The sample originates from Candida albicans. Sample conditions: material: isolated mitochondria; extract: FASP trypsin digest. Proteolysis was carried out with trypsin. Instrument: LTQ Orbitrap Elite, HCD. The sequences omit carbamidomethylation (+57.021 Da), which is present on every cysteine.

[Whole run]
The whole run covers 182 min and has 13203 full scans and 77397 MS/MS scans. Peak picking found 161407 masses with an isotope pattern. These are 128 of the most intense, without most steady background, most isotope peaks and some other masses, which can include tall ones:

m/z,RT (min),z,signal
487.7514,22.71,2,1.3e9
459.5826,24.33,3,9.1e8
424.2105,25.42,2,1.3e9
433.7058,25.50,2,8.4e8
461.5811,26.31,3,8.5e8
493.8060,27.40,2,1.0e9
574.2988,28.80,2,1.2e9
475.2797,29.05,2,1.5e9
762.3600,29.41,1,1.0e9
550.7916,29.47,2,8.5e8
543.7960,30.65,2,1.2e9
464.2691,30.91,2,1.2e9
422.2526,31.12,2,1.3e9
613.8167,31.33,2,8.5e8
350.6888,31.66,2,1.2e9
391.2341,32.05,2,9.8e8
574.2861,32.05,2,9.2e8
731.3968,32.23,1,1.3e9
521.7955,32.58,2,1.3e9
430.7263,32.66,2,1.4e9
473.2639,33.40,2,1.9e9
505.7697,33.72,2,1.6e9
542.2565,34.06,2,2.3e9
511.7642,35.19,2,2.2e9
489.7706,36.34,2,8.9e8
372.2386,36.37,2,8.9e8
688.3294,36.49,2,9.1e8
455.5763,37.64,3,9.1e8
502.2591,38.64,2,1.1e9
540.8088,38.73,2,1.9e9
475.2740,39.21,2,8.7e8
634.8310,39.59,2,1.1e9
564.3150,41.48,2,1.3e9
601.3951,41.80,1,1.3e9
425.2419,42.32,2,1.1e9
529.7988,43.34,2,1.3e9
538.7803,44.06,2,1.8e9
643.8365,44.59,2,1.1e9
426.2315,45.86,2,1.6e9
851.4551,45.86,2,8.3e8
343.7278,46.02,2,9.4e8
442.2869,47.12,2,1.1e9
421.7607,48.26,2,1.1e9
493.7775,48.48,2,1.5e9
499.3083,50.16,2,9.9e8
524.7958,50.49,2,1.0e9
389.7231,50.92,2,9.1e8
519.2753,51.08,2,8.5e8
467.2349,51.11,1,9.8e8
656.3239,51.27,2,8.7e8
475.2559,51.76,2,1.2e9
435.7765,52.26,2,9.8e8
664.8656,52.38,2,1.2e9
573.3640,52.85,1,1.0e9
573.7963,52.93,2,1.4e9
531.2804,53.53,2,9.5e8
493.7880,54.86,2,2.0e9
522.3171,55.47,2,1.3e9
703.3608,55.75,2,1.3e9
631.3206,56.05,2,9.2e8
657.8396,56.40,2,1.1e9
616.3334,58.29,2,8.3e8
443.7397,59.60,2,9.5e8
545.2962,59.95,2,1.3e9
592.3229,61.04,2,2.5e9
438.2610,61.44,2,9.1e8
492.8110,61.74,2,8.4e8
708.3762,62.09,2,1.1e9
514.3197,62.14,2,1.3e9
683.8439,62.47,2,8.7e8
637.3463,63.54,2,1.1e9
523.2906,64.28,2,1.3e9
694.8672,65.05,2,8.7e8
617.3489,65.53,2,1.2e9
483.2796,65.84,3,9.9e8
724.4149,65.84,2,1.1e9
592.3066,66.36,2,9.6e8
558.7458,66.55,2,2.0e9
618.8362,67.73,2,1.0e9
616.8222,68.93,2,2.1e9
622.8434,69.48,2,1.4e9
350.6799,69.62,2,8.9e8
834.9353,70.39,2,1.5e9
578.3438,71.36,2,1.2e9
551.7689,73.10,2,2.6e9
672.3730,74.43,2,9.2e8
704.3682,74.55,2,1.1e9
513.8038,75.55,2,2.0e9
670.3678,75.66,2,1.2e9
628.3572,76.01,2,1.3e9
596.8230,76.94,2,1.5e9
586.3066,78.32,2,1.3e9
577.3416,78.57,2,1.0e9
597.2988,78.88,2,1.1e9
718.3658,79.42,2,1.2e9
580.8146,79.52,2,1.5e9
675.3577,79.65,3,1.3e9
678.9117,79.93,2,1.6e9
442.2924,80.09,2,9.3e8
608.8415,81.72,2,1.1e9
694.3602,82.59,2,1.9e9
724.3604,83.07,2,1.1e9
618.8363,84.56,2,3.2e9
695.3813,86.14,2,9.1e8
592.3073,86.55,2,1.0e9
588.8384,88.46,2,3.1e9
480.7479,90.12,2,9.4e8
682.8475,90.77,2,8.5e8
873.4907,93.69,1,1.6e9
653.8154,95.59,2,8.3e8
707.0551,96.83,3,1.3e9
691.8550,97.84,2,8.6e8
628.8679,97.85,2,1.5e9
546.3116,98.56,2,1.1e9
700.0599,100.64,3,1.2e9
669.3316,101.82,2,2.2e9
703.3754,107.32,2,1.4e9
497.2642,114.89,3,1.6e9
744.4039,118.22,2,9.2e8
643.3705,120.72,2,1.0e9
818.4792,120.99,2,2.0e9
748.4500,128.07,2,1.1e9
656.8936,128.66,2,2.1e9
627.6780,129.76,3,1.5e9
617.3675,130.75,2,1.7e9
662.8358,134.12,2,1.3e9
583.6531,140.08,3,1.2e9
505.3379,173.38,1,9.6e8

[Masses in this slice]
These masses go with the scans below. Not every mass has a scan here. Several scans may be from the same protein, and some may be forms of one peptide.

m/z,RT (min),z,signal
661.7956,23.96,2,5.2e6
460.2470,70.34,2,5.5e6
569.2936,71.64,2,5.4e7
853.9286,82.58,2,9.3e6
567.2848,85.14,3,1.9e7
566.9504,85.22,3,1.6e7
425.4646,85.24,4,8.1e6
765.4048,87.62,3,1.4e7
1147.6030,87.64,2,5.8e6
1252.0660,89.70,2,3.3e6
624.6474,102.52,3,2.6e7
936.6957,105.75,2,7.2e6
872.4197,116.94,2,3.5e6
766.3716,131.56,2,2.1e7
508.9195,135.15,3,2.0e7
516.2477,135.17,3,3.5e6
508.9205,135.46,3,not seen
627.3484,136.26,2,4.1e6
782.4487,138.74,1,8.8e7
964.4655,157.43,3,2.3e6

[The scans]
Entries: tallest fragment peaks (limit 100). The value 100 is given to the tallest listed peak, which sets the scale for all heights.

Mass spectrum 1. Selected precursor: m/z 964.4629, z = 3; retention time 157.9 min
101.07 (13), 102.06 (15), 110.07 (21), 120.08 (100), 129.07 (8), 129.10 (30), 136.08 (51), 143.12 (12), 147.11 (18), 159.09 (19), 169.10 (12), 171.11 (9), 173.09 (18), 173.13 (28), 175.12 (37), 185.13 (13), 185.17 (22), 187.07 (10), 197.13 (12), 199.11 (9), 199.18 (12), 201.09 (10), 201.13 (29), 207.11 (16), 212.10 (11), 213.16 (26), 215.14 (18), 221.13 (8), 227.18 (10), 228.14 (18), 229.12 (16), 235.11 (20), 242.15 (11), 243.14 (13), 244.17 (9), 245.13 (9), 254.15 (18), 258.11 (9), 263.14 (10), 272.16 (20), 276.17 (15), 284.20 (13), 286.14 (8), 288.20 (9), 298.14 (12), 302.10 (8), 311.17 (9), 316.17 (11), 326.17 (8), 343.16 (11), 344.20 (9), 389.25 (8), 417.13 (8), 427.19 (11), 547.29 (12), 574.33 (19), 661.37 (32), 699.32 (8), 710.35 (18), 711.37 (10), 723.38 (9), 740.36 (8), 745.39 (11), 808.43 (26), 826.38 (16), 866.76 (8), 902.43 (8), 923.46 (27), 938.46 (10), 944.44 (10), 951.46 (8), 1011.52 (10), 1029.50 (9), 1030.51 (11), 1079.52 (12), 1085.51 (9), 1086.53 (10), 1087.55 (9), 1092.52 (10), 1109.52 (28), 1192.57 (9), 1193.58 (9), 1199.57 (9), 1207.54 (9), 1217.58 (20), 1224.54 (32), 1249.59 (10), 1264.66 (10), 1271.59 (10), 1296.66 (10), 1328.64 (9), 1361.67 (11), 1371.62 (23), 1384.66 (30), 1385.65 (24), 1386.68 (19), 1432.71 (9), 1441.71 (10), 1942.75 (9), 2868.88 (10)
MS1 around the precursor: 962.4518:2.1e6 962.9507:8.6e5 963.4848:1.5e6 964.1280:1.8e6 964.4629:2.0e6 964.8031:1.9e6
Candidate peptides: no confident match

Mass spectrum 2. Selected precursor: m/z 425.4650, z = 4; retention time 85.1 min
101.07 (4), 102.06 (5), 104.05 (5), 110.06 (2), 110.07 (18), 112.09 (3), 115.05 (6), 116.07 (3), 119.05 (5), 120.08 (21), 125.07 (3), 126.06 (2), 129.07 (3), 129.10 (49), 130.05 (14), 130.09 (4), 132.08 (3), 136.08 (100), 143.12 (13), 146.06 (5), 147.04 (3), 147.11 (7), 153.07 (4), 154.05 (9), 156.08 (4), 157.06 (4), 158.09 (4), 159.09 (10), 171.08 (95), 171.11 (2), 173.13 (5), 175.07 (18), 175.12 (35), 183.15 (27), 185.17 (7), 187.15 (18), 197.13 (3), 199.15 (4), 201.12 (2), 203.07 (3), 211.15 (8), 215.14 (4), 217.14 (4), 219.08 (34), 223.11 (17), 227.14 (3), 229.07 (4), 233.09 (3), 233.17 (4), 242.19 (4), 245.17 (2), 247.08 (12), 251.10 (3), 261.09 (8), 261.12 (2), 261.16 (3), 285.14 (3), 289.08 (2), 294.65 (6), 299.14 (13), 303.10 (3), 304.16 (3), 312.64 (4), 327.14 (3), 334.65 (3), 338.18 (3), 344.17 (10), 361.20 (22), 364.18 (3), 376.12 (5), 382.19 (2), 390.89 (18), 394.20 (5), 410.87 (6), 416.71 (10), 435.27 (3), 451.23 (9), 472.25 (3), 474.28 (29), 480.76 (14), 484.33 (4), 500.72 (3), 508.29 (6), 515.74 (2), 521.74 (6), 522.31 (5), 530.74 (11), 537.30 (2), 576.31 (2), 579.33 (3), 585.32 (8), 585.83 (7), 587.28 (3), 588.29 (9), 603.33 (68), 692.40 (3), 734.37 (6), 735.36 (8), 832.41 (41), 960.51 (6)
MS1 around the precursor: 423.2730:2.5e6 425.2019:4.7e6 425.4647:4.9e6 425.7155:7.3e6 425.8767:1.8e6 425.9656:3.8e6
Candidate peptides:
- DSYYPIKPFHFER [very high]
Source protein: Large ribosomal subunit protein bL28m (CAALFM_C203950WA, Q5AHG8)
Labelled peaks: 175.12 [y1], 304.16 [y2], 451.23 [y3], 588.29 [y4], 294.65 [y4^2], 735.36 [y5], 832.41 [y6], 416.71 [y6^2], 960.51 [y7], 480.76 [y7^2], 537.30 [y8^2], 585.83 [y9^2], 390.89 [y9^3], 203.07 [b2], 158.09 [y1-17], 472.25 [y7-17^2], 175.07 [a2], 382.19 [internal PFH], 102.06 [Imm-E], 110.07 [Imm-H], 112.09 [Imm-R-17], 120.08 [Imm-F], 136.08 [Imm-Y]

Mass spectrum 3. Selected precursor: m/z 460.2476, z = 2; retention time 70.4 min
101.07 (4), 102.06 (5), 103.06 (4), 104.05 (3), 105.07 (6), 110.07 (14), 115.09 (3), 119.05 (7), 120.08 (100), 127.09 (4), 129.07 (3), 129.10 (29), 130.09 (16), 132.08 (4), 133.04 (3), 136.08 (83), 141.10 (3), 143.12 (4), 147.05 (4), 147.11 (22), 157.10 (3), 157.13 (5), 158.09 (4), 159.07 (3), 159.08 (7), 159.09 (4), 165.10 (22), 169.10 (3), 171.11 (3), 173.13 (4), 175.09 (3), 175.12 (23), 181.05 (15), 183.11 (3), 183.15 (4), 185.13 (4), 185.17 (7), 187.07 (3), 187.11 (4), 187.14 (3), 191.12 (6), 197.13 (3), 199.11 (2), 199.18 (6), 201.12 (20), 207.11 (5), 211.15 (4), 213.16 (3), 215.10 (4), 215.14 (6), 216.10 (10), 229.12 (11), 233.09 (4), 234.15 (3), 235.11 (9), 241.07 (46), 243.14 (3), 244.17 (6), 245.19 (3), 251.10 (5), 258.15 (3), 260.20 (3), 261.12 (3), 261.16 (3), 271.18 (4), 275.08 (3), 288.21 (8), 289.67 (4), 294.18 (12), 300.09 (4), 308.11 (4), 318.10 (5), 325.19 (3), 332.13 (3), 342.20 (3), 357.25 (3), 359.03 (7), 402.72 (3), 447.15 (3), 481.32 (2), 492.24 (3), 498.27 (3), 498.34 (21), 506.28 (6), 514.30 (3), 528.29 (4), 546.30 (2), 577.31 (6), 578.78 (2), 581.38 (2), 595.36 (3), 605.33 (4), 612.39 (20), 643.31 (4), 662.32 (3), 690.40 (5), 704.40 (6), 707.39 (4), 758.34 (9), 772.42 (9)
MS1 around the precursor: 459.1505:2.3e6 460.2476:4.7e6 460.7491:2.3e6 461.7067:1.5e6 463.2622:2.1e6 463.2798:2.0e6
Candidate peptides:
- FCNPLIR [very high]
Source protein: Membrane protein TMS1 (CAALFM_C112580WA, A0A1D8PFF6)
Labelled peaks: 175.12 [y1], 288.21 [y2], 498.34 [y4], 612.39 [y5], 772.42 [y6], 308.11 [b2], 158.09 [y1-17], 271.18 [y2-17], 481.32 [y4-17], 595.36 [y5-17], 325.19 [internal NPL], 120.08 [Imm-F], 133.04 [Imm-C(cam)]

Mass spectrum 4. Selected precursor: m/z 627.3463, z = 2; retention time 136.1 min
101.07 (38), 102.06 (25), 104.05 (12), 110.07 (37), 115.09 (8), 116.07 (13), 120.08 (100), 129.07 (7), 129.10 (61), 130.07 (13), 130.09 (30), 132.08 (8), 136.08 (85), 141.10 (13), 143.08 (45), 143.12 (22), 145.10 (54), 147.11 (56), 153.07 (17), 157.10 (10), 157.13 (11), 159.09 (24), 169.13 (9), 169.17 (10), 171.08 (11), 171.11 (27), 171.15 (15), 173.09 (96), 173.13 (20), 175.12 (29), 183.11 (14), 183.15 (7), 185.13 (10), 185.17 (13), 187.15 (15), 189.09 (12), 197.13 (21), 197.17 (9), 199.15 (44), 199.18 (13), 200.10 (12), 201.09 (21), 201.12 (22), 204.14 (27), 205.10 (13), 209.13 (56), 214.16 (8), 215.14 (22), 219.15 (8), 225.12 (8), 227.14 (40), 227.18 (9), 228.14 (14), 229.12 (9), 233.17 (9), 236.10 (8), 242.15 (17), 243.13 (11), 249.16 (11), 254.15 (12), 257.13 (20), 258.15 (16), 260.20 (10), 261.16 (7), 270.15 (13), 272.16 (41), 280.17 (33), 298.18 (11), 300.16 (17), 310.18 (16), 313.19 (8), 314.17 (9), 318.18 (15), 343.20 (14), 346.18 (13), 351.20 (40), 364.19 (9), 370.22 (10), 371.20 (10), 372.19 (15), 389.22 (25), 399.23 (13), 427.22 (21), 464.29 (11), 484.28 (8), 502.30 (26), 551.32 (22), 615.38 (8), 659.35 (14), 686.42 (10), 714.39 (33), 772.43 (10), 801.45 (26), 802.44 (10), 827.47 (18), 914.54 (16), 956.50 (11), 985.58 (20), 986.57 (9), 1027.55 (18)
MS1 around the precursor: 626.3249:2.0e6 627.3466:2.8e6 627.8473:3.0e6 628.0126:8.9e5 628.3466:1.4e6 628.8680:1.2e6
Candidate peptides: not identified

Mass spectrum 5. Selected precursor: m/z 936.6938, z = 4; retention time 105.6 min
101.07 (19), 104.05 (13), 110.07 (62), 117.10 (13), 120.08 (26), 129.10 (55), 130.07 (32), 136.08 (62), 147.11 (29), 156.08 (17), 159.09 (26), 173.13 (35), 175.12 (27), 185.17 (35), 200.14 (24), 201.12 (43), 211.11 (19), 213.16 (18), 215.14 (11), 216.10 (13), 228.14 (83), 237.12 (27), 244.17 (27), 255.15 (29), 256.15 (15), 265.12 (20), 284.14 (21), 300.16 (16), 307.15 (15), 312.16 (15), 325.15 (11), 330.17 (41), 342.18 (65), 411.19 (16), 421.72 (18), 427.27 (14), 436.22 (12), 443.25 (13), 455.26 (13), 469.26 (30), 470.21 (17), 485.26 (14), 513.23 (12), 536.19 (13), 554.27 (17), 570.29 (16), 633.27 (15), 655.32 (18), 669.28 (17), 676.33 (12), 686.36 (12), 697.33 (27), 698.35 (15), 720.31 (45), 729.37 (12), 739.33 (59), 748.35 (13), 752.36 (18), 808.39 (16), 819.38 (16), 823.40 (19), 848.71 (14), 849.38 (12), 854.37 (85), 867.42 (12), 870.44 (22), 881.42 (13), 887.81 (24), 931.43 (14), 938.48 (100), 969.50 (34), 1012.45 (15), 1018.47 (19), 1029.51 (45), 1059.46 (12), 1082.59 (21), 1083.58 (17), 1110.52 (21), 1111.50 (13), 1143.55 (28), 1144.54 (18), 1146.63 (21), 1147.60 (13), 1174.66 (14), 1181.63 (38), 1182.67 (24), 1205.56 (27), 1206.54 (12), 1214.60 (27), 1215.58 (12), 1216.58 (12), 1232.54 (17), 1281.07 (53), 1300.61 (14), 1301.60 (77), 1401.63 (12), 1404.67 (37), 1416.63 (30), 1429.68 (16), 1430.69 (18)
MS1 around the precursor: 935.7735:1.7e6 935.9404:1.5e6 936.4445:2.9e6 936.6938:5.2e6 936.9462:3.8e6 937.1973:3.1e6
Candidate peptides: no peptide assigned

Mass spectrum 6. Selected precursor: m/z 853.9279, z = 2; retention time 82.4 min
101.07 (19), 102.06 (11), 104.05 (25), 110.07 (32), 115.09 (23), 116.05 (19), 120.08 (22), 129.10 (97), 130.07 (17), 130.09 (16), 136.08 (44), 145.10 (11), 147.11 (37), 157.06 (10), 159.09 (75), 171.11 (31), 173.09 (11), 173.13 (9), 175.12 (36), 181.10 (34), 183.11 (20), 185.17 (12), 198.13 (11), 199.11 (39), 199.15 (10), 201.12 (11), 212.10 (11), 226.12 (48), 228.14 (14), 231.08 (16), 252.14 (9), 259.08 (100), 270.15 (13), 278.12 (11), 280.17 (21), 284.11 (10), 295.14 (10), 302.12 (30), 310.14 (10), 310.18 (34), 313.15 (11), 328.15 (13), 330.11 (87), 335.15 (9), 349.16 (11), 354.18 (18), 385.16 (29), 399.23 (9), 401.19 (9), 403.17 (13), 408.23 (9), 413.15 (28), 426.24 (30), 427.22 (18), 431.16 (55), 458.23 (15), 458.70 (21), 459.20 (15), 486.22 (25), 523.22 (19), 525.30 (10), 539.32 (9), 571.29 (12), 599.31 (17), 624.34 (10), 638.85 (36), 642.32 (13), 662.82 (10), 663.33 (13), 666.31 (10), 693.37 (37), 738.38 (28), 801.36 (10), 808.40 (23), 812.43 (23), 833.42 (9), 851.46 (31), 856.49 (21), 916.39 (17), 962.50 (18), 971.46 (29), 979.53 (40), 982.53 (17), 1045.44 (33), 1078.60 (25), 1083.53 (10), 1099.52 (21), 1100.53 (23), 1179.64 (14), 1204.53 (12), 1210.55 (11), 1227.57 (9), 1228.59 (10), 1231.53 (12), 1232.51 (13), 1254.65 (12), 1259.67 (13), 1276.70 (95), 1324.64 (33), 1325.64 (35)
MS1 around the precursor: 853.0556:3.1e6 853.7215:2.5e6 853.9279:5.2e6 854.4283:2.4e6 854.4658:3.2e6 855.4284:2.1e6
Candidate peptides: none found

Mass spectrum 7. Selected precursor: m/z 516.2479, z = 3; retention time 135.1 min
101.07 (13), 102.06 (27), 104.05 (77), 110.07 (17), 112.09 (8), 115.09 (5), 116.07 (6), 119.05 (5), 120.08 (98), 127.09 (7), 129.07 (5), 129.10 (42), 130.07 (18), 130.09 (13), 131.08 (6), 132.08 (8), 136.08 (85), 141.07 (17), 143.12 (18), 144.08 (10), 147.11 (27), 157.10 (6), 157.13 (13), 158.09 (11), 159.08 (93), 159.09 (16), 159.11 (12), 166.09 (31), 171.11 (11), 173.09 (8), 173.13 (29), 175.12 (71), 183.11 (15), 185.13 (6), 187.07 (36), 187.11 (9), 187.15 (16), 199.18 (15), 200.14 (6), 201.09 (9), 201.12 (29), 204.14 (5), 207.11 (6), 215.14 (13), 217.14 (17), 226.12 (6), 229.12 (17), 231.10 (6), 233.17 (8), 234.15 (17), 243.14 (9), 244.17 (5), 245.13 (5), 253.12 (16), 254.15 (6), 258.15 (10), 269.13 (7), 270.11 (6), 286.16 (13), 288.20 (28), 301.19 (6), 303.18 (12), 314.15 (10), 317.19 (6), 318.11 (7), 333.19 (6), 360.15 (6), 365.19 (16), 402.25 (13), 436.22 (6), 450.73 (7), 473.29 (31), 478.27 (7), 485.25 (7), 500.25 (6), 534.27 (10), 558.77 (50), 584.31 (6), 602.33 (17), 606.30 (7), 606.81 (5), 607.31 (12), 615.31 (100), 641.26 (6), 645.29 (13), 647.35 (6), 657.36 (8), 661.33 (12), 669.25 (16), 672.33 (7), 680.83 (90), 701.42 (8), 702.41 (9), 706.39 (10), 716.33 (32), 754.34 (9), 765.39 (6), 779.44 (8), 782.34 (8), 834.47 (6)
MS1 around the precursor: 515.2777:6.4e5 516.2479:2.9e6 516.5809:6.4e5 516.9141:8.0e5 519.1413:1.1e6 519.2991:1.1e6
Candidate peptides:
- DAMLSELYEAVQR with a sodium ion in place of a proton (+21.982 Da); the site is not settled [high]
Source protein: Large ribosomal subunit protein bL28m (CAALFM_C203950WA, Q5AHG8)
Labelled peaks: 175.12 [y1], 303.18 [y2], 402.25 [y3], 473.29 [y4], 602.33 [y5], 765.39 [y6], 558.77 [y9^2], 615.31 [y10^2], 680.83 [y11^2], 187.07 [b2], 318.11 [b3], 669.25 [b6], 782.34 [b7], 158.09 [y1-17], 286.16 [y2-17], 584.31 [y5-18], 672.33 [y11-17^2], 159.08 [a2], 641.26 [a6], 754.34 [a7], 143.12 [internal AV-28], 171.11 [internal AV], 173.09 [internal EA-28], 173.13 [internal LS-28], 183.11 [internal LS-18], 201.09 [internal EA], 201.12 [internal LS], 217.14 [internal ML-28], 245.13 [internal ML], 101.07 [Imm-Q], 102.06 [Imm-E], 104.05 [Imm-M], 112.09 [Imm-R-17], 136.08 [Imm-Y]

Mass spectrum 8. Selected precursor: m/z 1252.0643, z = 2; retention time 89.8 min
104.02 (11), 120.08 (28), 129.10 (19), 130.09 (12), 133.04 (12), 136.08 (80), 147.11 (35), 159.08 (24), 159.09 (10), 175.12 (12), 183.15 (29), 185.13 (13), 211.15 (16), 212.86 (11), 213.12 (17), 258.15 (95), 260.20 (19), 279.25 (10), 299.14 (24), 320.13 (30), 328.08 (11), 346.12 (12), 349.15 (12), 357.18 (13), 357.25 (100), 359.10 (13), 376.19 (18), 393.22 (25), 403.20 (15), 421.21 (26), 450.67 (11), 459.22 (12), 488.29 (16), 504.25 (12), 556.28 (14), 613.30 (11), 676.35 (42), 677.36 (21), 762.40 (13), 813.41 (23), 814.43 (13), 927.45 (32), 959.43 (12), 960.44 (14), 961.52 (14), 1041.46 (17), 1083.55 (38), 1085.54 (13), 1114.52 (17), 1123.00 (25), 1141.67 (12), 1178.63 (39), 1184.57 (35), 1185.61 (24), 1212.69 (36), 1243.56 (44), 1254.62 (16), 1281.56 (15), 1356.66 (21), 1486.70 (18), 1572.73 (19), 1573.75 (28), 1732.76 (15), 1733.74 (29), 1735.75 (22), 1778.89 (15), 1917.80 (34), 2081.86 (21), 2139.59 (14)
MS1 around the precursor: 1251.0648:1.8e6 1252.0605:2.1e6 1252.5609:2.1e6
Candidate peptides: no peptide assigned
Seems to contain ions of: TGVYYGQCSELCGVNHGMMPIK [z=2] - 147.11 [y1], 159.08 [b2], 258.15 [b3], 260.20 [y2], 357.25 [y3], 421.21 [b4], 813.41 [y7], 927.45 [y8], 1083.55 [y10], 1356.66 [y12], 1572.73 [y14], 1732.76 [y15]

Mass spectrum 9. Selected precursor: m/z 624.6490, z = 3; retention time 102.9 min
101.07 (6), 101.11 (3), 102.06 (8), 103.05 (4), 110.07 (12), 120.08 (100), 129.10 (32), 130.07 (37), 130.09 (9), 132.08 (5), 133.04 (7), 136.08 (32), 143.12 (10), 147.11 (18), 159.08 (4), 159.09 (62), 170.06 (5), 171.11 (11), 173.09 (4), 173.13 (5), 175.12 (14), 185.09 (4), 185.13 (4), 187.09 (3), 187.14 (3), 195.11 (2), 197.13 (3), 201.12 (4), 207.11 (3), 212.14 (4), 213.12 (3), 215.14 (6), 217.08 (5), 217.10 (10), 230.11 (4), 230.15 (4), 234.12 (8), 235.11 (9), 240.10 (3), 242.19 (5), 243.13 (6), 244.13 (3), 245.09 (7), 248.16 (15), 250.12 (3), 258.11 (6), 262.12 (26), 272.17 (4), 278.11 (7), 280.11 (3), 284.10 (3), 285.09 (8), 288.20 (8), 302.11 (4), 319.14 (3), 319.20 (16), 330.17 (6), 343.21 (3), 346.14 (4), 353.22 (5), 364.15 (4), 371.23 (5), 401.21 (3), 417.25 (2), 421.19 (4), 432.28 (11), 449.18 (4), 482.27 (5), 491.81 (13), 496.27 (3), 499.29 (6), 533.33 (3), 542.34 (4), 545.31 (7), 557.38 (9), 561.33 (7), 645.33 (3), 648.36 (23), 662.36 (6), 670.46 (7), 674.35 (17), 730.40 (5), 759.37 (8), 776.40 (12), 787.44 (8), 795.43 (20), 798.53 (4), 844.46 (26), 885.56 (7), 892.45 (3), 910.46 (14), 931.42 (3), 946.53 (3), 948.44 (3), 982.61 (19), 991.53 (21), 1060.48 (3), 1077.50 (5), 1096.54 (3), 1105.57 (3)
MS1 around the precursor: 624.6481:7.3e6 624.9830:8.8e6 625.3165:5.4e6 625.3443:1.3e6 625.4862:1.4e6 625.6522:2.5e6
Candidate peptides:
- KLEQYNWDFSELATK [very high]
Source protein: Large ribosomal subunit protein bL28m (CAALFM_C203950WA, Q5AHG8)
Labelled peaks: 147.11 [y1], 248.16 [y2], 319.20 [y3], 432.28 [y4], 561.33 [y5], 648.36 [y6], 795.43 [y7], 910.46 [y8], 1096.54 [y9], 242.19 [b2], 371.23 [b3], 499.29 [b4], 662.36 [b5], 776.40 [b6], 1077.50 [b8], 129.10 [y1-18], 130.09 [y1-17], 230.15 [y2-18], 272.17 [y5-18^2], 892.45 [y8-18], 353.22 [b3-18], 482.27 [b4-17], 645.33 [b5-17], 759.37 [b6-17], 1060.48 [b8-17], 101.11 [a1], 173.09 [internal AT], 185.13 [internal LA], 207.11 [internal FS-28], 215.14 [internal LE-28], 217.08 [internal SE], 217.10 [internal FS-18], 230.11 [internal EQ-28], 235.11 [internal FS], 240.10 [internal EQ-18], 243.13 [internal LE], 250.12 [internal YN-28], 258.11 [internal EQ], 278.11 [internal YN], 302.11 [internal WD], 330.17 [internal SEL], 346.14 [internal FSE-18], 364.15 [internal FSE], 401.21 [internal SELA], 449.18 [internal WDF], 101.07 [Imm-Q], 102.06 [Imm-E], 120.08 [Imm-F], 136.08 [Imm-Y], 159.09 [Imm-W]

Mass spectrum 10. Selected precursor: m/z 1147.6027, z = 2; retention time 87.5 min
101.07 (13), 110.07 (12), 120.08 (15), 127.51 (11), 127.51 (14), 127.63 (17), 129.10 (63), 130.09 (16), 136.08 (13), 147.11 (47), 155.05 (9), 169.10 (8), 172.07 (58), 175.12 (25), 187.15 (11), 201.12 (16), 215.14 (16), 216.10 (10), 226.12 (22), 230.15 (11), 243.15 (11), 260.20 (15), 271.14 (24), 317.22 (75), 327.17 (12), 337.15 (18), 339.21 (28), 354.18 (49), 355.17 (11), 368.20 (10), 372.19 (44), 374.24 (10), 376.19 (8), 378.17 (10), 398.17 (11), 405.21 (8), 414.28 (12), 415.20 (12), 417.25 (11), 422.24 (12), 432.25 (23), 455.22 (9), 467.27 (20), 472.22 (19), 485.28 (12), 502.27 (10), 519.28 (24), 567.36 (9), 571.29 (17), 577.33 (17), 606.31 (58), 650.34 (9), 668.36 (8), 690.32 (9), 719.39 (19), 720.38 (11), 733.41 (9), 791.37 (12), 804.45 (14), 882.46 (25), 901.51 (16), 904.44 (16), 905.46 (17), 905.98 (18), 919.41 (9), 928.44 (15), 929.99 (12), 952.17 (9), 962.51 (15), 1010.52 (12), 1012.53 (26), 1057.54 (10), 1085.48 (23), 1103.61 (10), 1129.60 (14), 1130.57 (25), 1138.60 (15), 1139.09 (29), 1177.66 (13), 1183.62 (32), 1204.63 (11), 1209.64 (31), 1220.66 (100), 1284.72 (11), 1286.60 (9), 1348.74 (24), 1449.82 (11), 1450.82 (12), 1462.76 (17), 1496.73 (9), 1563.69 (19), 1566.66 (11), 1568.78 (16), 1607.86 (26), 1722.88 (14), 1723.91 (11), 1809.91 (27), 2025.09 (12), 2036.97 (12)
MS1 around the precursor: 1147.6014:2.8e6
Candidate peptides:
- GNVTLSDGTTKPIQYISSN(deam)GLK [very high]
Source protein: Large ribosomal subunit protein bL28m (CAALFM_C203950WA, Q5AHG8)
Labelled peaks: 147.11 [y1], 260.20 [y2], 317.22 [y3], 432.25 [y4], 519.28 [y5], 606.31 [y6], 719.39 [y7], 882.46 [y8], 1010.52 [y9], 1220.66 [y11], 1348.74 [y12], 1449.82 [y13], 1607.86 [y15], 804.45 [y15^2], 1722.88 [y16], 1809.91 [y17], 905.46 [y17^2], 1012.53 [y19^2], 172.07 [b2], 271.14 [b3], 372.19 [b4], 485.28 [b5], 129.10 [y1-18], 130.09 [y1-17], 155.05 [b2-17], 354.18 [b4-18], 355.17 [b4-17], 467.27 [b5-18], 928.44 [b10-18], 1057.54 [b11-17], 243.15 [a3], 1138.60 [precursor-18^2], 1139.09 [precursor-17^2], 187.15 [internal TL-28], 201.12 [internal VT], 215.14 [internal TL], 230.15 [internal TK], 339.21 [internal PIQ], 502.27 [internal PIQY], 101.07 [Imm-Q], 136.08 [Imm-Y], 1450.82 [y13 isotope]

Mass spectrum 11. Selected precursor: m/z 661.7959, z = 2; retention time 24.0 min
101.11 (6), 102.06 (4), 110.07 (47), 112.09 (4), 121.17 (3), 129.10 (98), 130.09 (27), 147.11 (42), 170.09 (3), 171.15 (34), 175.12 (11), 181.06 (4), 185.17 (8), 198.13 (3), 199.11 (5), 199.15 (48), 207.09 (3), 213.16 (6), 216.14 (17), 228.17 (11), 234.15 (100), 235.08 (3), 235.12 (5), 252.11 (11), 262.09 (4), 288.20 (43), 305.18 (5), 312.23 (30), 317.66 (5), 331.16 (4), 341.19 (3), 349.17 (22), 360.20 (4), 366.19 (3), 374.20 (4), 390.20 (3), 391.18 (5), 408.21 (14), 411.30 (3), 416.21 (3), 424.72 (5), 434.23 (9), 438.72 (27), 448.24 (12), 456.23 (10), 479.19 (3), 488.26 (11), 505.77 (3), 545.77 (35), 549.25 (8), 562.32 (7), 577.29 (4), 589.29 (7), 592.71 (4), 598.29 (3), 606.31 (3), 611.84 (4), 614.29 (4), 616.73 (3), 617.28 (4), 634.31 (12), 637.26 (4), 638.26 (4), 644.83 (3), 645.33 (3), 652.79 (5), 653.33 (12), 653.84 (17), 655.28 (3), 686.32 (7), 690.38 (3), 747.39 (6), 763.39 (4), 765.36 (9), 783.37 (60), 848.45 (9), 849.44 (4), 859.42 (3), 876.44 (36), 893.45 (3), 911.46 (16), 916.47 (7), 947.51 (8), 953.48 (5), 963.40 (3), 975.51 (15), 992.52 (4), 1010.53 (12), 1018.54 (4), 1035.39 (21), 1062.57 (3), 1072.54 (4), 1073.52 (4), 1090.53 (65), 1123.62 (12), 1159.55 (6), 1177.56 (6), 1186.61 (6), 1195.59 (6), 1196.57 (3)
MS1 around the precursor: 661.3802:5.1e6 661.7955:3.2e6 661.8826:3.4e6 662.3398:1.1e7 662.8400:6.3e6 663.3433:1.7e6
Candidate peptides: unknown
Seems to contain ions of: HNRPEIEVDSK [z=2] - 147.11 [y1], 234.15 [y2], 252.11 [b2], 349.17 [y3], 408.21 [b3], 448.24 [y4], 577.29 [y5], 634.31 [b5], 747.39 [b6], 1090.53 [b9], 1177.56 [b10], 1186.61 [y10]

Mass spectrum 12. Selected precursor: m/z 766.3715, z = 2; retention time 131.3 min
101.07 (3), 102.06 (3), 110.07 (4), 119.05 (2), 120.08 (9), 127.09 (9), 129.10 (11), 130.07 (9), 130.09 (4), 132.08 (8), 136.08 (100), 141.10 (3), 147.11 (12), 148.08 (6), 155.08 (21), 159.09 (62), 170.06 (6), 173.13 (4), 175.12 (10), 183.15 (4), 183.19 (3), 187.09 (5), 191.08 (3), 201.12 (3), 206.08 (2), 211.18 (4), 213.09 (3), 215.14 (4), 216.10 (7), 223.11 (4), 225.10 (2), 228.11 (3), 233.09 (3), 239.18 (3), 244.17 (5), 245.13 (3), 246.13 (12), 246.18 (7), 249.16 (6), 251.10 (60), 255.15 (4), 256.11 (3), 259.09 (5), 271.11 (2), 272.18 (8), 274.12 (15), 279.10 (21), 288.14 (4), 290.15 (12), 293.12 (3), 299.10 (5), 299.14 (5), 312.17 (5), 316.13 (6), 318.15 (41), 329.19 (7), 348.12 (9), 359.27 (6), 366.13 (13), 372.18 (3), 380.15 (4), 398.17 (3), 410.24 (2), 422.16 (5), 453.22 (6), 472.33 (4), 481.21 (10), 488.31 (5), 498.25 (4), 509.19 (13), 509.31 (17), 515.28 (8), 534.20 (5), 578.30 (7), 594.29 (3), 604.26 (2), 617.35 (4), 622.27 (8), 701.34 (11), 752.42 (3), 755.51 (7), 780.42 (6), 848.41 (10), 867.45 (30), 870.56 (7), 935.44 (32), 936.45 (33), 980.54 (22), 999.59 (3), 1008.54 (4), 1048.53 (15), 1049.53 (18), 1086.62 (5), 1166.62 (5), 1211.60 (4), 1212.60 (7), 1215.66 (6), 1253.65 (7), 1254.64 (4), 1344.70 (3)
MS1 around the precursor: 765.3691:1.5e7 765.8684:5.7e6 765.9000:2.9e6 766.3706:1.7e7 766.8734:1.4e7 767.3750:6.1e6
Candidate peptides:
- DYSWLSYEEIVK [very high]
Source protein: Large ribosomal subunit protein bL28m (CAALFM_C203950WA, Q5AHG8)
Labelled peaks: 147.11 [y1], 246.18 [y2], 359.27 [y3], 488.31 [y4], 617.35 [y5], 780.42 [y6], 867.45 [y7], 980.54 [y8], 1166.62 [y9], 1253.65 [y10], 279.10 [b2], 366.13 [b3], 129.10 [y1-18], 130.09 [y1-17], 348.12 [b3-18], 534.20 [b4-18], 251.10 [a2], 372.18 [internal EEI], 380.15 [internal SYE], 422.16 [internal YEE], 509.19 [internal SYEE], 102.06 [Imm-E], 136.08 [Imm-Y], 159.09 [Imm-W]

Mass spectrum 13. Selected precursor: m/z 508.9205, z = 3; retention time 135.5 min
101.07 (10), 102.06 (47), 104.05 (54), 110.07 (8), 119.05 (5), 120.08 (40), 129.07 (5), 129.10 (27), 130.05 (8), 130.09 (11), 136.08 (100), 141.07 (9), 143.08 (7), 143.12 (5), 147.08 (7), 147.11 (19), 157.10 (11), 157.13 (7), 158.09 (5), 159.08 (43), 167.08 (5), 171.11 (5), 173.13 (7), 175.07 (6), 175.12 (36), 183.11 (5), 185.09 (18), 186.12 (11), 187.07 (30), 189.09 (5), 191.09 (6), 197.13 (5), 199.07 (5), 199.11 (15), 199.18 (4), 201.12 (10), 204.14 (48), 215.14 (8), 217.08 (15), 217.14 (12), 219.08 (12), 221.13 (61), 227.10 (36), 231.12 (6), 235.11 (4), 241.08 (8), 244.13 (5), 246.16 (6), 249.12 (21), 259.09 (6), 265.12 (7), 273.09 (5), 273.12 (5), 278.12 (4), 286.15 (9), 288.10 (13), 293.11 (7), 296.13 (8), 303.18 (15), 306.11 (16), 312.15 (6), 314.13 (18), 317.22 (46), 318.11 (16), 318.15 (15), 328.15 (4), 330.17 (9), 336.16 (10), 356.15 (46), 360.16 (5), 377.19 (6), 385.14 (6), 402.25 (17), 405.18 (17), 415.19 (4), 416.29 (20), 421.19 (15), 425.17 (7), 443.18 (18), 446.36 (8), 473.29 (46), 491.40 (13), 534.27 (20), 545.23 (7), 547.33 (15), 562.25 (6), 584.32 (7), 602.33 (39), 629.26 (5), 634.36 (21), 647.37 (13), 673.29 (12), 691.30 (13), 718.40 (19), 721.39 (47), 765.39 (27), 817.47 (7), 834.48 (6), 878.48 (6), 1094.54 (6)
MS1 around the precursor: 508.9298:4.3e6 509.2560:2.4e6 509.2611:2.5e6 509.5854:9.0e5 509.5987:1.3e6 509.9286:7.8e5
Relative to scan 7, this peptide measures about 21.98 Da lighter. The peaks in common include scan 7's b2, b3, y1, y2, y3, y4, y5 and y6.
Candidate peptides:
- DAMLSELYEAVQR [very high]
Source protein: Large ribosomal subunit protein bL28m (CAALFM_C203950WA, Q5AHG8)
Labelled peaks: 175.12 [y1], 303.18 [y2], 402.25 [y3], 473.29 [y4], 602.33 [y5], 765.39 [y6], 878.48 [y7], 187.07 [b2], 318.11 [b3], 158.09 [y1-17], 286.15 [y2-17], 584.32 [y5-18], 159.08 [a2], 330.17 [internal LSE], 101.07 [Imm-Q], 102.06 [Imm-E], 104.05 [Imm-M], 136.08 [Imm-Y]

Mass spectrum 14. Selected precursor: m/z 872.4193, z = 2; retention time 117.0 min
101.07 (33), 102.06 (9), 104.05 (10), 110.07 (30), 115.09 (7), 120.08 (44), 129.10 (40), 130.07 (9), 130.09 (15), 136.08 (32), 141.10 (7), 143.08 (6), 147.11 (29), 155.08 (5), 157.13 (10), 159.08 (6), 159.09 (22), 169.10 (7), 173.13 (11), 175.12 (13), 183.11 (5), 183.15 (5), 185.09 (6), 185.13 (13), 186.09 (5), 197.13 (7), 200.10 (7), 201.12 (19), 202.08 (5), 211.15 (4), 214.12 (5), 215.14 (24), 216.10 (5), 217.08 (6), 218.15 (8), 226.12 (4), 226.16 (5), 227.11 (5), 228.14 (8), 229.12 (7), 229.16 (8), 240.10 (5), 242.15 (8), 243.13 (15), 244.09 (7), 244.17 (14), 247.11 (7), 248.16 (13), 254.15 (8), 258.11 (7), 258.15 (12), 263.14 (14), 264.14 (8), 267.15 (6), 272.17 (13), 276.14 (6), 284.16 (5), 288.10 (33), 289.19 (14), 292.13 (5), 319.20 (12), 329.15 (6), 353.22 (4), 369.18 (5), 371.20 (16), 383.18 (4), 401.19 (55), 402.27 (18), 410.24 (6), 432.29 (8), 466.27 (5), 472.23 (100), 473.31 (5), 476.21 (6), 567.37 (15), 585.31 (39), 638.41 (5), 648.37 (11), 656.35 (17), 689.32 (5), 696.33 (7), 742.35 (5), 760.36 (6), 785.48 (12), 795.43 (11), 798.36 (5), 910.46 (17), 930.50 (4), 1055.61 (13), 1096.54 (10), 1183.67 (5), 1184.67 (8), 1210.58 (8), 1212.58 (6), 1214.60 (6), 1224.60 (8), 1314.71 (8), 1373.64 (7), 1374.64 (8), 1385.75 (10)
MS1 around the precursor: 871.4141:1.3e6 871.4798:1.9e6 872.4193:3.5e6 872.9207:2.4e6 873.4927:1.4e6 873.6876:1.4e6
Relative to scan 9, this peptide measures about 128.10 Da lighter. Shared peaks include that scan's y1, y2, y3, y4, y6, y7, y8 and y9. Moved by the same mass: that scan's b3 to 243.13 (b2 here), b4 to 371.20 (b3 here).
Candidate peptides:
- LEQYNWDFSELATK [very high]
Source protein: Large ribosomal subunit protein bL28m (CAALFM_C203950WA, Q5AHG8)
Labelled peaks: 147.11 [y1], 248.16 [y2], 319.20 [y3], 432.29 [y4], 648.37 [y6], 795.43 [y7], 910.46 [y8], 1096.54 [y9], 1210.58 [y10], 1373.64 [y11], 243.13 [b2], 371.20 [b3], 129.10 [y1-18], 130.09 [y1-17], 742.35 [y12-18^2], 215.14 [a2], 101.07 [Imm-Q], 102.06 [Imm-E], 120.08 [Imm-F], 136.08 [Imm-Y], 159.09 [Imm-W], 1374.64 [y11 isotope]

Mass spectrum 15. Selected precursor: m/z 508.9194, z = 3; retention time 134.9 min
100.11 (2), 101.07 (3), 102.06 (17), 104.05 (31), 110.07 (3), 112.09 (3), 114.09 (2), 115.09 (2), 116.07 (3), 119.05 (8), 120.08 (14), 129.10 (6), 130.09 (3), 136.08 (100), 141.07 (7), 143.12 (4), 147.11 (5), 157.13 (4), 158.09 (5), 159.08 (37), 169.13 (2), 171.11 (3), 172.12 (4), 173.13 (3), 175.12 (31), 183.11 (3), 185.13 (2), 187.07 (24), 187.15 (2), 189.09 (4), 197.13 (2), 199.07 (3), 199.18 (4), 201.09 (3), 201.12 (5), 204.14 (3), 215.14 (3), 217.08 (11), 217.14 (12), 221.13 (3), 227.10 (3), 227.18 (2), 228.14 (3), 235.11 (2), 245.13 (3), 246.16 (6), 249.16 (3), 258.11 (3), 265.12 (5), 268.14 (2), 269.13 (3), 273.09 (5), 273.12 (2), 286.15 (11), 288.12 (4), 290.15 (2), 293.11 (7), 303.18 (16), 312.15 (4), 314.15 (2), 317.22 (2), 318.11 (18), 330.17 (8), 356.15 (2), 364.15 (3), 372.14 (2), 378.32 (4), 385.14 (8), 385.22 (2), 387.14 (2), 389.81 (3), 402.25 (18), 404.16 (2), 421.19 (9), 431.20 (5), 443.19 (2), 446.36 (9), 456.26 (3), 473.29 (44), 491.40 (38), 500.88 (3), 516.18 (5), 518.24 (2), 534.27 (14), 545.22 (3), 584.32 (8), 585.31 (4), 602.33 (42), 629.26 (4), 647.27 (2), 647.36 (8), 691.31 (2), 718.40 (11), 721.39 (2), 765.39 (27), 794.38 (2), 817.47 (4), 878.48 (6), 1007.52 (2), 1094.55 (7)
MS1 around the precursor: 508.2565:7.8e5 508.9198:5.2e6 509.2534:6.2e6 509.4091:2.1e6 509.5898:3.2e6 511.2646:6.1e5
Same precursor as scan 13. Recurring here: that scan's b3, y1, y2, y3, y4, y5, y6 and y7.
Candidate peptides:
- DAMLSELYEAVQR [very high]
Source protein: Large ribosomal subunit protein bL28m (CAALFM_C203950WA, Q5AHG8)
Labelled peaks: 175.12 [y1], 303.18 [y2], 402.25 [y3], 473.29 [y4], 602.33 [y5], 765.39 [y6], 878.48 [y7], 1007.52 [y8], 1094.55 [y9], 187.07 [b2], 318.11 [b3], 431.20 [b4], 518.24 [b5], 647.27 [b6], 158.09 [y1-17], 286.15 [y2-17], 385.22 [y3-17], 456.26 [y4-17], 584.32 [y5-18], 629.26 [b6-18], 159.08 [a2], 143.12 [internal AV-28], 171.11 [internal AV], 173.13 [internal LS-28], 183.11 [internal LS-18], 189.09 [internal SE-28], 199.07 [internal SE-18], 201.09 [internal EA], 201.12 [internal LS], 217.08 [internal SE], 217.14 [internal ML-28], 228.14 [internal VQ], 245.13 [internal ML], 265.12 [internal YE-28], 293.11 [internal YE], 330.17 [internal LSE], 364.15 [internal YEA], 101.07 [Imm-Q], 102.06 [Imm-E], 104.05 [Imm-M], 112.09 [Imm-R-17], 136.08 [Imm-Y]

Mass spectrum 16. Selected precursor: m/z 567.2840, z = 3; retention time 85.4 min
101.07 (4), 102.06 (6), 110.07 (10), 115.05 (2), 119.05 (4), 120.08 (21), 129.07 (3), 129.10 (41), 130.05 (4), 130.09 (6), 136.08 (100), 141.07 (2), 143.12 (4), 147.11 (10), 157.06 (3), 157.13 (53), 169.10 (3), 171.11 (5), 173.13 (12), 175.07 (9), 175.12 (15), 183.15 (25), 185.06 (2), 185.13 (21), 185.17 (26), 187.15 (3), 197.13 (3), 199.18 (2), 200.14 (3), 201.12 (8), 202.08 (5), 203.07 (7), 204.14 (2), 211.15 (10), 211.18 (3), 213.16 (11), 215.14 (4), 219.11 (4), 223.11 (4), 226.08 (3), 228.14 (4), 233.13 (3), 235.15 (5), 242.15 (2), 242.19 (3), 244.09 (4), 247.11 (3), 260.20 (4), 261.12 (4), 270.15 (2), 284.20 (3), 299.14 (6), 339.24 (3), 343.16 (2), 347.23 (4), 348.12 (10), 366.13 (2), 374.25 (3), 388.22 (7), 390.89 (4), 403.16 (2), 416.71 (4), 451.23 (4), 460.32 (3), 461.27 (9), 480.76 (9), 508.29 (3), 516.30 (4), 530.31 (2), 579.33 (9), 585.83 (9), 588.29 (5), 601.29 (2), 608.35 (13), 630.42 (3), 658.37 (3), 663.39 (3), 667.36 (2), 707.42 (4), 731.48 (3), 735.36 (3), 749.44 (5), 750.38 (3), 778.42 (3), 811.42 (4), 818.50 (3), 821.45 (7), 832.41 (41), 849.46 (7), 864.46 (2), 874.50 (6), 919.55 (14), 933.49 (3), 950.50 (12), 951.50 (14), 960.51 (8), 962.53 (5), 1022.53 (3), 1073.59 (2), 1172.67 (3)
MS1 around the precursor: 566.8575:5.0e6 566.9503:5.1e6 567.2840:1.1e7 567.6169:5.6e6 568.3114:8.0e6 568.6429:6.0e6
Candidate peptides:
- DSYYPIKPFHFER picked at isotope +1 [very high]
Source protein: Large ribosomal subunit protein bL28m (CAALFM_C203950WA, Q5AHG8)
Labelled peaks: 175.12 [y1], 451.23 [y3], 588.29 [y4], 735.36 [y5], 832.41 [y6], 416.71 [y6^2], 960.51 [y7], 480.76 [y7^2], 1073.59 [y8], 585.83 [y9^2], 667.36 [y10^2], 203.07 [b2], 366.13 [b3], 185.06 [b2-18], 348.12 [b3-18], 175.07 [a2], 339.24 [internal PIK], 102.06 [Imm-E], 110.07 [Imm-H], 120.08 [Imm-F], 136.08 [Imm-Y]

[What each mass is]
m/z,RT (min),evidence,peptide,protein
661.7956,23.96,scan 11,not assigned,-
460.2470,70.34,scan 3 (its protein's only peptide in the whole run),FCNPLIR,Membrane protein TMS1 (A0A1D8PFF6) (rests on one peptide)
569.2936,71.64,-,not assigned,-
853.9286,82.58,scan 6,not assigned,-
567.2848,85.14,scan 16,DSYYPIKPFHFER picked at isotope +1,Large ribosomal subunit protein bL28m (Q5AHG8)
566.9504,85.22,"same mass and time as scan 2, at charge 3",DSYYPIKPFHFER,Large ribosomal subunit protein bL28m (Q5AHG8)
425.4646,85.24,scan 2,DSYYPIKPFHFER,Large ribosomal subunit protein bL28m (Q5AHG8)
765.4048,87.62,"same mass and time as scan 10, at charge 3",GNVTLSDGTTKPIQYISSN(deam)GLK,Large ribosomal subunit protein bL28m (Q5AHG8)
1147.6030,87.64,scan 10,GNVTLSDGTTKPIQYISSN(deam)GLK,Large ribosomal subunit protein bL28m (Q5AHG8)
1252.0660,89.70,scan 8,not assigned,-
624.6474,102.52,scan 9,KLEQYNWDFSELATK,Large ribosomal subunit protein bL28m (Q5AHG8)
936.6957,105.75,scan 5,not assigned,-
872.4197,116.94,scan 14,LEQYNWDFSELATK,Large ribosomal subunit protein bL28m (Q5AHG8)
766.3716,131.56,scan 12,DYSWLSYEEIVK,Large ribosomal subunit protein bL28m (Q5AHG8)
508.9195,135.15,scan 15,DAMLSELYEAVQR,Large ribosomal subunit protein bL28m (Q5AHG8)
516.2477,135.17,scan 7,"DAMLSELYEAVQR and a sodium ion in place of a proton (+21.982 Da), position not fixed by the fragments",Large ribosomal subunit protein bL28m (Q5AHG8)
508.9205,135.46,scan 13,DAMLSELYEAVQR,Large ribosomal subunit protein bL28m (Q5AHG8)
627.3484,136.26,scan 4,not assigned,-
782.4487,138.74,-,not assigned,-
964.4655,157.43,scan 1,not assigned,-

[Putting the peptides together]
- Scans 2, 7, 9, 10, 12, 13, 14, 15 and 16: 6 peptides of Large ribosomal subunit protein bL28m (CAALFM_C203950WA, Q5AHG8). These scans cover residues 186-207 and 213-265 of its 265 residues.